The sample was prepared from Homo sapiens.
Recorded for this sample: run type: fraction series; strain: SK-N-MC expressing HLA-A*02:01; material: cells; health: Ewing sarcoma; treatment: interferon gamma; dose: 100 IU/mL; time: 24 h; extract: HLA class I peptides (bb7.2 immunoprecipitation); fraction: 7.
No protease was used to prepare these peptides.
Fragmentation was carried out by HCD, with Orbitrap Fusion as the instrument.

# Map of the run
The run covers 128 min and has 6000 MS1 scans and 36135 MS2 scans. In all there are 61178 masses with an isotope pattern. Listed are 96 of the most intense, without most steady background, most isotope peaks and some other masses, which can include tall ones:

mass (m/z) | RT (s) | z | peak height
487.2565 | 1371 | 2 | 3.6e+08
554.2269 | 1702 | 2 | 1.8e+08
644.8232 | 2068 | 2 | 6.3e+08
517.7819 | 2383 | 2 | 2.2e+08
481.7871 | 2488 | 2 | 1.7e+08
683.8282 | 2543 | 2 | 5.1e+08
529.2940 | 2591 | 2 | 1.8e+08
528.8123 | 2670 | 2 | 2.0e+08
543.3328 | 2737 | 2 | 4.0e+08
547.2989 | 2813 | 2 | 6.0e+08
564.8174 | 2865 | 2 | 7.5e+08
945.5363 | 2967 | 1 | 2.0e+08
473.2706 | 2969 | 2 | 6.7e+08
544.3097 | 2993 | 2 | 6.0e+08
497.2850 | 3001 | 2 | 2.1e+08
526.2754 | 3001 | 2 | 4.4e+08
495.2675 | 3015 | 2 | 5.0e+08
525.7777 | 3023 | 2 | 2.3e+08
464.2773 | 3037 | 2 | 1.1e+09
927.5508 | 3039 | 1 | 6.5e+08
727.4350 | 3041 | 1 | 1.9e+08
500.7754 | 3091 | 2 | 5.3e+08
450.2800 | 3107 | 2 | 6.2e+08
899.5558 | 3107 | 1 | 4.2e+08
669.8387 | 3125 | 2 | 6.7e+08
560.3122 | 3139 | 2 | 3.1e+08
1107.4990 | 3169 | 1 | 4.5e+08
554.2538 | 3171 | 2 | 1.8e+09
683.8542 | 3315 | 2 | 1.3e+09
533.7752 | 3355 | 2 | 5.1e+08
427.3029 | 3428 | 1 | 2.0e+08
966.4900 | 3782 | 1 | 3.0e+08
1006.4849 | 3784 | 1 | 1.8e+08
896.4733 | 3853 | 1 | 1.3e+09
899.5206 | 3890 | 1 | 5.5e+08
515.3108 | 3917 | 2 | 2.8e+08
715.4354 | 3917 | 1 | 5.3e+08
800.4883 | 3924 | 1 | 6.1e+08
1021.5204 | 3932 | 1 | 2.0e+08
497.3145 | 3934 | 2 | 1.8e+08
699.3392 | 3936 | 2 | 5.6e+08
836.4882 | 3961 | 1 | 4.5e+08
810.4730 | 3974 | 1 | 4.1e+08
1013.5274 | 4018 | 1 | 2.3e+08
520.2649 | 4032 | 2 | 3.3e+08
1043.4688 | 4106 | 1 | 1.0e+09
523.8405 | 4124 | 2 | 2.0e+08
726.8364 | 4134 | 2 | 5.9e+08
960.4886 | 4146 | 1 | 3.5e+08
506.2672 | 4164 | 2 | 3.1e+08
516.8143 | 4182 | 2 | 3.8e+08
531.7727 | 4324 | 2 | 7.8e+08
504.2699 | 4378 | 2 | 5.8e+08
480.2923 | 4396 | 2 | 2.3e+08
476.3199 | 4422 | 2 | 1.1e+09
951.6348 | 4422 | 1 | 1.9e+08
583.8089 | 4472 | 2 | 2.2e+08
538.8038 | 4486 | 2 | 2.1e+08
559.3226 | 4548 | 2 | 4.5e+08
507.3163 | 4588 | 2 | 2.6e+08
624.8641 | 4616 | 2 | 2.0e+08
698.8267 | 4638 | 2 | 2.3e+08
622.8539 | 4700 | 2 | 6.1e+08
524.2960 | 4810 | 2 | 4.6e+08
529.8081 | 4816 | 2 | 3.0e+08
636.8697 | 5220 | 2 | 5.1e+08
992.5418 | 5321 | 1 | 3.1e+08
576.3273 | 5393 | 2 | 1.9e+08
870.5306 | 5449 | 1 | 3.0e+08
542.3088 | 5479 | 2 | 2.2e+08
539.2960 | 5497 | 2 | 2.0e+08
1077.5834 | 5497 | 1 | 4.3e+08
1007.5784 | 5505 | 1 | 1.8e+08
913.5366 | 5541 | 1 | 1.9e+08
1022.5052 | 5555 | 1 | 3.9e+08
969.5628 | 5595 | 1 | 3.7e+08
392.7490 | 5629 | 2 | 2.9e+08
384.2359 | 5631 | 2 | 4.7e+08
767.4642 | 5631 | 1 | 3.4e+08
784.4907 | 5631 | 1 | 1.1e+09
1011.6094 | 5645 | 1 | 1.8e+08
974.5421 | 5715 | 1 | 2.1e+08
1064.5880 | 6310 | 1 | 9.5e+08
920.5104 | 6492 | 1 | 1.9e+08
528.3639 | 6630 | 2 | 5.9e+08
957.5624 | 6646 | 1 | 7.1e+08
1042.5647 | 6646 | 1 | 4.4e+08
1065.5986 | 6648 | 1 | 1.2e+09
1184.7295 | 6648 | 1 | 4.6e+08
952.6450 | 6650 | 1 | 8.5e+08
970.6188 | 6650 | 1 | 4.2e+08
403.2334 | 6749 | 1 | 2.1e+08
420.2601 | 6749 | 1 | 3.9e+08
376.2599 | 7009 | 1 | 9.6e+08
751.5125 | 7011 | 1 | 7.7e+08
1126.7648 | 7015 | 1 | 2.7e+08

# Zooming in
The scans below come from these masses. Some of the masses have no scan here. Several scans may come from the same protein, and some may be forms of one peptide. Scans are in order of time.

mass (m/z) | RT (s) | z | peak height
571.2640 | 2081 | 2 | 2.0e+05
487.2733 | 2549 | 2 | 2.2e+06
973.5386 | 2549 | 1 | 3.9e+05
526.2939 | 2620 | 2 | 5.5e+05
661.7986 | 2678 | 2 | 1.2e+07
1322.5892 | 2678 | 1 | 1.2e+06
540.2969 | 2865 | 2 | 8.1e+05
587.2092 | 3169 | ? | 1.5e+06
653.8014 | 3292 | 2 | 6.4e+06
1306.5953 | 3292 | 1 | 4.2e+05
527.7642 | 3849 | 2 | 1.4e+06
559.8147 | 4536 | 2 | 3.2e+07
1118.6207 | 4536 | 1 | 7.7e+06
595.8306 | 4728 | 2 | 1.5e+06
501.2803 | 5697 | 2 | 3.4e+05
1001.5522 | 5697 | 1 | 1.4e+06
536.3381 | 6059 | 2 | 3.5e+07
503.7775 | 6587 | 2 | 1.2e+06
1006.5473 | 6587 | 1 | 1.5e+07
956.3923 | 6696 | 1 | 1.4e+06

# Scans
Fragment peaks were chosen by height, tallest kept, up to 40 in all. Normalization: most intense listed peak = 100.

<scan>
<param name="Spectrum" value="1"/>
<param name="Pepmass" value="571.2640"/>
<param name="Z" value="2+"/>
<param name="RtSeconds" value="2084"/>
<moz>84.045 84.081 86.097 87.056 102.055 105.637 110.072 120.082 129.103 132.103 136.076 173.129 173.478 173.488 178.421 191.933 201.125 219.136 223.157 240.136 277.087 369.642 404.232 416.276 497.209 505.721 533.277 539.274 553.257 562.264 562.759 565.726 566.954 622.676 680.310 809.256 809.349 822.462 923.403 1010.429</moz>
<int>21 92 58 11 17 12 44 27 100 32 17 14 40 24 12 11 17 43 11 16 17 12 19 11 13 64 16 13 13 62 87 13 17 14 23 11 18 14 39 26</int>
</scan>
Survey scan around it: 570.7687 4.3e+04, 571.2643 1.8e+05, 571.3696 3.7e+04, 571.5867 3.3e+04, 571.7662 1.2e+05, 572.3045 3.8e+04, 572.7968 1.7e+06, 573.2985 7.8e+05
Explained peaks: E-H2O immonium 84.045, K-NH3 immonium 84.081, L/I immonium 86.097, N immonium 87.056, E immonium 102.055, F immonium 120.082, y1 132.103, y2-H2O 201.125, y2 219.136, b2-NH3 240.136, internal-EM[+15.9949] 277.087, b3 404.232, b8-NH3^2+ 497.209, b8^2+ 505.721, b4 533.277, precursor-H2O^2+ 562.264, precursor-NH3^2+ 562.759, b5 680.310, b6 809.349, b7 923.403, b8 1010.429
Candidate: KQFEM[+15.9949]ENSL, probability 99%
From: ATPase family AAA domain-containing protein 5 (ATAD5, Q96QE3)

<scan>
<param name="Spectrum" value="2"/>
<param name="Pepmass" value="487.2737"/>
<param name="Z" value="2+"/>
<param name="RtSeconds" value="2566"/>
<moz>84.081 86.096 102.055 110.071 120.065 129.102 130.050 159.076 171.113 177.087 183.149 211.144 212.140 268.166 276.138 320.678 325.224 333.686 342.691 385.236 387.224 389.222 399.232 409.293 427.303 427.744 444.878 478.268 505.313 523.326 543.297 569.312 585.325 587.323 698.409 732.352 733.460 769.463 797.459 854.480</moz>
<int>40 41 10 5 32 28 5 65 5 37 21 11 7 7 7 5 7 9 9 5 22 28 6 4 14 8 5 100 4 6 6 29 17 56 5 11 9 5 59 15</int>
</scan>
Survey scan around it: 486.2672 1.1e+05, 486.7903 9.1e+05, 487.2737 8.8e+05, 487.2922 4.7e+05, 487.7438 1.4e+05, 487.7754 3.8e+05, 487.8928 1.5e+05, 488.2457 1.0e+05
Explained peaks: K-NH3 immonium 84.081, L/I immonium 86.096, y1-H2O 102.055, y1 120.065, y2-H2O 159.076, internal-IG 171.113, y2 177.087, internal-LP-CO 183.149, internal-LP 211.144, b2-CH4SO 212.140, internal-PIG 268.166, b2 276.138, b3-CH4SO 325.224, b6-H2O^2+ 333.686, b6^2+ 342.691, y4 387.224, b3 389.222, b7^2+ 399.232, b8^2+ 427.744, precursor-H2O^2+ 478.268, b5-CH4SO 523.326, b5-H2O 569.312, y6 585.325, b5 587.323, y7 698.409, b7-CH4SO 733.460, a7 769.463, b7 797.459, b8 854.480
Candidate: KM[+15.9949]LPTPIGT, probability 99%
From: Protein cramped-like (CRAMP1, Q96RY5)

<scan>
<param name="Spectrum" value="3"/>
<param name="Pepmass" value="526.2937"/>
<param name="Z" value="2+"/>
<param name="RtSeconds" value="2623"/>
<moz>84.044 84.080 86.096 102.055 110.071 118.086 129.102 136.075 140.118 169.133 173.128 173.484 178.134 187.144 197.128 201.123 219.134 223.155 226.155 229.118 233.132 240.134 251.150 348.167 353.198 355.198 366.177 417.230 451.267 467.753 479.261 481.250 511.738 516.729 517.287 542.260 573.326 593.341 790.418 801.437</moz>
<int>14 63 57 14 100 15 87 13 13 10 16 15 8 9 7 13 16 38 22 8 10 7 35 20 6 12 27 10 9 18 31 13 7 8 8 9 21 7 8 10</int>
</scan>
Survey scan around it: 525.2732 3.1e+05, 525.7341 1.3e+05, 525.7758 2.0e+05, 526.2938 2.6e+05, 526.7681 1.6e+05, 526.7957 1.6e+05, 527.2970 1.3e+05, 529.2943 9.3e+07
Explained peaks: E-H2O immonium 84.044, K-NH3 immonium 84.080, L/I immonium 86.096, E immonium 102.055, H immonium 110.071, y1 118.086, y2-H2O 201.123, y2 219.134, a2 223.155, internal-PK 226.155, internal-LD 229.118, b4^2+ 240.134, b2 251.150, b3-H2O 348.167, internal-PKE 355.198, b3 366.177, b7^2+ 417.230, a4 451.267, b8^2+ 467.753, b4 479.261, precursor-H2O^2+ 517.287, y5 573.326, y7 801.437
Candidate: HLDIPKETV, probability 99%
From: ATPase family AAA domain-containing protein 5 (ATAD5, Q96QE3)

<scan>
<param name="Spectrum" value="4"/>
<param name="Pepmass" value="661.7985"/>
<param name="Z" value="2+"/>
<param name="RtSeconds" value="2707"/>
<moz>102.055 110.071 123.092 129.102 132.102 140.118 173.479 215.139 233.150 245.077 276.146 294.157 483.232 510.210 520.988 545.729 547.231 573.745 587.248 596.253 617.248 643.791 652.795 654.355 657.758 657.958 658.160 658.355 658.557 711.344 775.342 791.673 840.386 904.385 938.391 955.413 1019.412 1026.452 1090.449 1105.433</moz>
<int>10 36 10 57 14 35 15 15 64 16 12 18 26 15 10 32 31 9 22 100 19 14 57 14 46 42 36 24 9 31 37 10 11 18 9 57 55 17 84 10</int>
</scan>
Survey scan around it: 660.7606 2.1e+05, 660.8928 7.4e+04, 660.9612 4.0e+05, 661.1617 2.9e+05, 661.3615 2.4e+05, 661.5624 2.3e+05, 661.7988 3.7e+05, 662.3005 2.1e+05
Explained peaks: E immonium 102.055, y1 132.102, y2-H2O 215.139, y2 233.150, internal-DE 245.077, a2 276.146, b4-CH4SO 483.232, b8^2+ 510.210, b9^2+ 545.729, b4 547.231, b10-H2O^2+ 587.248, b10^2+ 596.253, precursor-H2O^2+ 652.795, b6-CH4SO 711.344, b6 775.342, b7-CH4SO 840.386, b7 904.385, b8-CH4SO 955.413, b8 1019.412, b9-CH4SO 1026.452, b9 1090.449
Candidate: RM[+15.9949]QDLDEDATL, probability 99%
From: Coatomer subunit epsilon (COPE, O14579)

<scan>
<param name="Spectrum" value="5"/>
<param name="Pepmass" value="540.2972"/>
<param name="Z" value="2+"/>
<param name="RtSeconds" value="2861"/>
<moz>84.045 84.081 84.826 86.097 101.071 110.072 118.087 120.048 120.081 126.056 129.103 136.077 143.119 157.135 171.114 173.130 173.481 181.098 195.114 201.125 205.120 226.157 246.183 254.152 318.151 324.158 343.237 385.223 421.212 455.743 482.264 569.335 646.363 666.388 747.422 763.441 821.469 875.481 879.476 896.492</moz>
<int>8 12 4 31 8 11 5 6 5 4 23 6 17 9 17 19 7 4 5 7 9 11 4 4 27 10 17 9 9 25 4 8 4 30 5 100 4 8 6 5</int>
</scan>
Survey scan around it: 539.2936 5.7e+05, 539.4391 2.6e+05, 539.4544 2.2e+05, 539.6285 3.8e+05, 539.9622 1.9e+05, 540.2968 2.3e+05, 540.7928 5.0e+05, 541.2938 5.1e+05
Explained peaks: Q-NH3 immonium 84.045, L/I immonium 86.097, Q immonium 101.071, y1 118.087, Y immonium 136.077, a2 173.130, b2 201.125, y2 205.120, b6 747.422, b7 875.481, y7 879.476
Candidate: TVNRYLQSV, probability 99%
From: Carnitine O-palmitoyltransferase 1, liver isoform (CPT1A, P50416)

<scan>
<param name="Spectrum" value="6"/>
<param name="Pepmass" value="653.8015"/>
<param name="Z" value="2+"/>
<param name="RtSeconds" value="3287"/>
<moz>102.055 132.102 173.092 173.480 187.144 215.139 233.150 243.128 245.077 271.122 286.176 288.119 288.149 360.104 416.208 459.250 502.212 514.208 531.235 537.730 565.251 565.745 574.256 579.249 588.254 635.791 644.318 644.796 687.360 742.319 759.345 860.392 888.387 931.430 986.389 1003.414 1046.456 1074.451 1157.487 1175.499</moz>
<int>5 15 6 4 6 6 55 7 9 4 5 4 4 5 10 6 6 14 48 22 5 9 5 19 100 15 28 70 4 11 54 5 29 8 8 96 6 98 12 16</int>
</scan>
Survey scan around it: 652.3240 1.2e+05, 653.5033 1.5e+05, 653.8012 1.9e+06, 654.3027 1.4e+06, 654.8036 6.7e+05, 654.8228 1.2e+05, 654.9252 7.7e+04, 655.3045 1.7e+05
Compared with scan 4, the neutral mass is about 15.99 Da lighter. Shared peaks include that scan's y1 and y2. Moved by the same mass, divided by the ion's charge: scan 4's b4 to 531.235, b6 to 759.345, b7 to 888.387, b8 to 1003.414, b8^2+ to 502.212.
Explained peaks: E immonium 102.055, y1 132.102, internal-AT 173.092, y2-H2O 215.139, y2 233.150, internal-DE 245.077, b2-NH3 271.122, y3-H2O 286.176, internal-DAT 288.119, b2 288.149, internal-DED 360.104, b3 416.208, b8^2+ 502.212, b4-NH3 514.208, b4 531.235, b9^2+ 537.730, b10-H2O^2+ 579.249, b10^2+ 588.254, b5 644.318, precursor-H2O^2+ 644.796, b6-NH3 742.319, b6 759.345, a7 860.392, b7 888.387, b8-NH3 986.389, b8 1003.414, a9 1046.456, b9 1074.451, b10-H2O 1157.487, b10 1175.499
Candidate: RMQDLDEDATL, probability 99%
From: Coatomer subunit epsilon (COPE, O14579)

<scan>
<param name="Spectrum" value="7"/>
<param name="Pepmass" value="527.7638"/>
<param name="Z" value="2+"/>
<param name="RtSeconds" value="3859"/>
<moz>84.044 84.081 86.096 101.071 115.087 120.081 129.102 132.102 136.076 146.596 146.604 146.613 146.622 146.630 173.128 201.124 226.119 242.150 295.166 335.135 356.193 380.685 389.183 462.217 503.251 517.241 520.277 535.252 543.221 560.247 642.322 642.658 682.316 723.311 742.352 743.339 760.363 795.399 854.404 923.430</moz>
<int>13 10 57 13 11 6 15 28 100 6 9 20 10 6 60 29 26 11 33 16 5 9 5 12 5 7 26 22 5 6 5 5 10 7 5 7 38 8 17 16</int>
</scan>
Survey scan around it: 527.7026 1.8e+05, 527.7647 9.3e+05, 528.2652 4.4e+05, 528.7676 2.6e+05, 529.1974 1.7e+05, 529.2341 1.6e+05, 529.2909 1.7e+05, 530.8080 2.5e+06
Explained peaks: Q-NH3 immonium 84.044, L/I immonium 86.096, Q immonium 101.071, y1 132.102, Y immonium 136.076, a2 173.128, b2 201.124, internal-PQ 226.119, y2 295.166, internal-YGN 335.135, internal-PQY 389.183, y4-NH3 503.251, b5-H2O 517.241, y4 520.277, b5 535.252, b7-H2O 742.352, b7-NH3 743.339, b7 760.363, y7 854.404, b8 923.430
Candidate: TVYGNPQYL, probability 98%
From: UDP-glucose 4-epimerase (GALE, Q14376)

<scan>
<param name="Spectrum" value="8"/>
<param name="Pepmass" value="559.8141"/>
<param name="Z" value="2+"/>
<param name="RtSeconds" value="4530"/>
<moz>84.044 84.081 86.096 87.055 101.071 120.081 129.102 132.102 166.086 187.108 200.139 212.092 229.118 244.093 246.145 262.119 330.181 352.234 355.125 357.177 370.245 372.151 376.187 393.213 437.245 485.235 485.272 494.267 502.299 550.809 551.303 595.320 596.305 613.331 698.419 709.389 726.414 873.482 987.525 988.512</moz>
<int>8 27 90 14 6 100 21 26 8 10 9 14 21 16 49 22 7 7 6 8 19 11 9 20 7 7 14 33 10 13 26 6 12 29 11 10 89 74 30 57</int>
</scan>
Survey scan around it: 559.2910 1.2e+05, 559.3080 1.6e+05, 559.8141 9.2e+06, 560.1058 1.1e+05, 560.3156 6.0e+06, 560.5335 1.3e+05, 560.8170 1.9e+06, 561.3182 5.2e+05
Explained peaks: Q-NH3 immonium 84.044, K-NH3 immonium 84.081, L/I immonium 86.096, N immonium 87.055, Q immonium 101.071, F immonium 120.081, y1 132.102, y2-NH3 229.118, internal-QD 244.093, y2 246.145, internal-FN 262.119, b3-H2O 352.234, internal-LQD 357.177, b3 370.245, internal-QDQ 372.151, y3-NH3 376.187, y3 393.213, b7^2+ 437.245, internal-LQDQ 485.235, b4 485.272, b8^2+ 494.267, precursor-H2O^2+ 550.809, precursor-NH3^2+ 551.303, b5-H2O 595.320, b5-NH3 596.305, b5 613.331, a6 698.419, b6-NH3 709.389, b6 726.414, b7 873.482, b8 987.525
Candidate: KLQDQIFNL, probability 98%
From: Regulator of G-protein signaling 10 (RGS10, O43665)

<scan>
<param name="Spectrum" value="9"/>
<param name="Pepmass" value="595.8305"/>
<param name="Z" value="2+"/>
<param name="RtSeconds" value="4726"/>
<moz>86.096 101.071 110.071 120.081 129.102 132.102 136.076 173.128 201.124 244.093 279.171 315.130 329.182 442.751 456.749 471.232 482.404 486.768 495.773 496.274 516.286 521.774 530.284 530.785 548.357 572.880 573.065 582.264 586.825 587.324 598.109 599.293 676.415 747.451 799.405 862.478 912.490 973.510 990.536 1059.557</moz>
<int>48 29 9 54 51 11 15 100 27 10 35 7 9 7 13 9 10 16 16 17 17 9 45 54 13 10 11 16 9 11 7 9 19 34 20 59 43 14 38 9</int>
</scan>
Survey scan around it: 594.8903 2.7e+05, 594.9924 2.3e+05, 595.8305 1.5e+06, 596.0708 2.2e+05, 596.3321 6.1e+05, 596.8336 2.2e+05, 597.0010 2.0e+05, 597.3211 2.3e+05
Explained peaks: L/I immonium 86.096, Q immonium 101.071, F immonium 120.081, y1 132.102, a2 173.128, b2 201.124, internal-QD 244.093, y2 279.171, internal-QDA 315.130, b3 329.182, b8^2+ 456.749, internal-DAQR 471.232, y8-H2O^2+ 486.768, y8^2+ 495.773, y8^2+ iso1 496.274, b9-NH3^2+ 521.774, b9^2+ 530.284, b9^2+ iso1 530.785, y4 548.357, precursor-H2O^2+ 586.825, precursor-H2O^2+ iso1 587.324, y5 676.415, y6 747.451, b7 799.405, y7 862.478, b8 912.490, y8-NH3 973.510, y8 990.536, b9 1059.557
Candidate: SLQDAQRLFL, probability 99%
From: Semaphorin-5B (SEMA5B, Q9P283)

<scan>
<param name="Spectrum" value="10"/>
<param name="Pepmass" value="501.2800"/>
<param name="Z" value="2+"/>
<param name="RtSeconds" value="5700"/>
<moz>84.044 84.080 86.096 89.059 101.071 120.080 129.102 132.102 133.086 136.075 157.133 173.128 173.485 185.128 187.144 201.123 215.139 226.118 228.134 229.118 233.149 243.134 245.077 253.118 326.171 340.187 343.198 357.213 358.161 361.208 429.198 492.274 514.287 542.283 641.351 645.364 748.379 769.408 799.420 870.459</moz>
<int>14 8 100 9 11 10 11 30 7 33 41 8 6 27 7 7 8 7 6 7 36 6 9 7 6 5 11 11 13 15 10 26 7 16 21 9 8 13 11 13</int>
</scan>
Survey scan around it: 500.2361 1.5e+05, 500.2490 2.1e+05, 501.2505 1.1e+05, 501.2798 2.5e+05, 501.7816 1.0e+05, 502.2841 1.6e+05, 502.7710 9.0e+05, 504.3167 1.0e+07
Explained peaks: E-H2O immonium 84.044, L/I immonium 86.096, Q immonium 101.071, y1 132.102, a2 157.133, b2 185.128, internal-DL-CO 201.123, y2-H2O 215.139, internal-VQ 228.134, internal-DL 229.118, y2 233.149, internal-LE 243.134, internal-ED 245.077, y3-H2O 343.198, internal-LED 358.161, y3 361.208, b4 429.198, precursor-H2O^2+ 492.274, a5 514.287, b5 542.283, b6 641.351, b7 769.408, y7-H2O 799.420, b8 870.459
Candidate: ALEDLVQTL, probability 99%
From: UBX domain-containing protein 11 (UBXN11, Q5T124)

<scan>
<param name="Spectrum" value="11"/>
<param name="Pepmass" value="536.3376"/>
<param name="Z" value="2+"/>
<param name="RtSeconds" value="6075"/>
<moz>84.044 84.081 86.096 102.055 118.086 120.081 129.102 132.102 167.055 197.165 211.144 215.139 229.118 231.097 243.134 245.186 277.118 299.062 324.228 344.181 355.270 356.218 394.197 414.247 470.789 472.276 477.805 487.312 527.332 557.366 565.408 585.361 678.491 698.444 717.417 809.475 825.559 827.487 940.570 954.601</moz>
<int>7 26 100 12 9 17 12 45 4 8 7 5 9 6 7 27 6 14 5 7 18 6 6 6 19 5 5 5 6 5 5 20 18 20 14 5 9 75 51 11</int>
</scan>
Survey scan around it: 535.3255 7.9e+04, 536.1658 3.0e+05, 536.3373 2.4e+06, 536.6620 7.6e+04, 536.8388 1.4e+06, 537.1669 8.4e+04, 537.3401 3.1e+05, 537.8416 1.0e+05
Explained peaks: E-H2O immonium 84.044, K-NH3 immonium 84.081, L/I immonium 86.096, E immonium 102.055, y1 132.102, internal-LT 215.139, internal-TE 231.097, internal-EI 243.134, y2 245.186, internal-LTE 344.181, y3-H2O 356.218, b7^2+ 414.247, b8^2+ 470.789, b4 472.276, y4 487.312, precursor-H2O^2+ 527.332, a5 557.366, b5 585.361, b6 698.444, b7-H2O 809.475, b7 827.487, b8 940.570
Candidate: KLTEILELL, probability 75%; else ITKELIEII, probability 20%
The fragments do not clearly separate these candidates.
From: Coiled-coil domain-containing protein 93 (CCDC93, Q567U6), if the peptide is right
Probable co-eluting peptide: KLIPLIFEV, 2+, precursor 536.35. Ions: y1 118.086, b3 355.270, y3 394.197, b5 565.408, b6 678.491, y6 717.417, b7 825.559, b8 954.601

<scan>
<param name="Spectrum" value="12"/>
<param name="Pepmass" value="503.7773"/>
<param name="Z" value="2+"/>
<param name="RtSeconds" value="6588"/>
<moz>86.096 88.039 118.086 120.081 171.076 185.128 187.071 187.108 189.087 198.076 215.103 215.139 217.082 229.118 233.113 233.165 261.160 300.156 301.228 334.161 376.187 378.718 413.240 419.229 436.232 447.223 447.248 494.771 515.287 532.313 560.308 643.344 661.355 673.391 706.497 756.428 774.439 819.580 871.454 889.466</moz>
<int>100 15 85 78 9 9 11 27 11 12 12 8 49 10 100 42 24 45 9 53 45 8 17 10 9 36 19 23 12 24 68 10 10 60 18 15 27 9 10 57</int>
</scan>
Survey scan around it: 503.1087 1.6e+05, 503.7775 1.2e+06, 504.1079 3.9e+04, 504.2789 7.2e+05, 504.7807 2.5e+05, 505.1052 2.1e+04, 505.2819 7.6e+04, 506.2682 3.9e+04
Explained peaks: L/I immonium 86.096, D immonium 88.039, y1 118.086, F immonium 120.081, internal-AL 185.128, internal-DA 187.071, internal-TD-CO 189.087, y2-H2O 215.103, internal-LT 215.139, internal-TD 217.082, internal-LD 229.118, y2 233.113, a2 233.165, b2 261.160, internal-LDA 300.156, y3 334.161, b3 376.187, internal-LDAL 413.240, a4 419.229, b4 447.223, y4 447.248, precursor-H2O^2+ 494.771, a5 532.313, b5 560.308, b6 673.391, b7-H2O 756.428, b7 774.439, b8-H2O 871.454, b8 889.466
Candidate: FLDALLTDV, probability 99%
From: ATPase family AAA domain-containing protein 5 (ATAD5, Q96QE3)

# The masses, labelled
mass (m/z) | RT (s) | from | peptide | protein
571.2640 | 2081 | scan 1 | KQFEM[+15.9949]ENSL | ATAD5
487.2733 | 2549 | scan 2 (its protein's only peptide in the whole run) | KM[+15.9949]LPTPIGT | CRAMP1 (rests on one peptide)
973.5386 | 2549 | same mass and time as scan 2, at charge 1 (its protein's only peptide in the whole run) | KM[+15.9949]LPTPIGT | CRAMP1 (rests on one peptide)
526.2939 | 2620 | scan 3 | HLDIPKETV | ATAD5
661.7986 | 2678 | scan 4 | RM[+15.9949]QDLDEDATL | COPE
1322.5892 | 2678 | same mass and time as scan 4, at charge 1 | RM[+15.9949]QDLDEDATL | COPE
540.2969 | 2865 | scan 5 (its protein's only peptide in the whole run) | TVNRYLQSV | CPT1A (rests on one peptide)
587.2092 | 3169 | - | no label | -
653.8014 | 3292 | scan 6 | RMQDLDEDATL | COPE
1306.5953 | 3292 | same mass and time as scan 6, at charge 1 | RMQDLDEDATL | COPE
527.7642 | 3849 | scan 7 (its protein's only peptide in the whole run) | TVYGNPQYL | GALE (rests on one peptide)
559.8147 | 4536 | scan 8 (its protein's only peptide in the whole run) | KLQDQIFNL | RGS10 (rests on one peptide)
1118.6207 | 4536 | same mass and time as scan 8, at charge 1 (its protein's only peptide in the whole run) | KLQDQIFNL | RGS10 (rests on one peptide)
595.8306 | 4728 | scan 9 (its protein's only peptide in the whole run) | SLQDAQRLFL | SEMA5B (rests on one peptide)
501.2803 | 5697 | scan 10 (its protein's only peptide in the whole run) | ALEDLVQTL | UBXN11 (rests on one peptide)
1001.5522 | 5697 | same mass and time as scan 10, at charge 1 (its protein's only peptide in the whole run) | ALEDLVQTL | UBXN11 (rests on one peptide)
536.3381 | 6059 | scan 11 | KLTEILELL (uncertain) | CCDC93, if the peptide is right
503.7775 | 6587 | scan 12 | FLDALLTDV | ATAD5
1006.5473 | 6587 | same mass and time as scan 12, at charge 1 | FLDALLTDV | ATAD5
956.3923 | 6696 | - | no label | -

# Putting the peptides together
- Scans 1, 3 and 12: 3 peptides of ATPase family AAA domain-containing protein 5 (ATAD5, Q96QE3). These scans cover residues 347-355, 1658-1666 and 1828-1836 of its 1844 residues.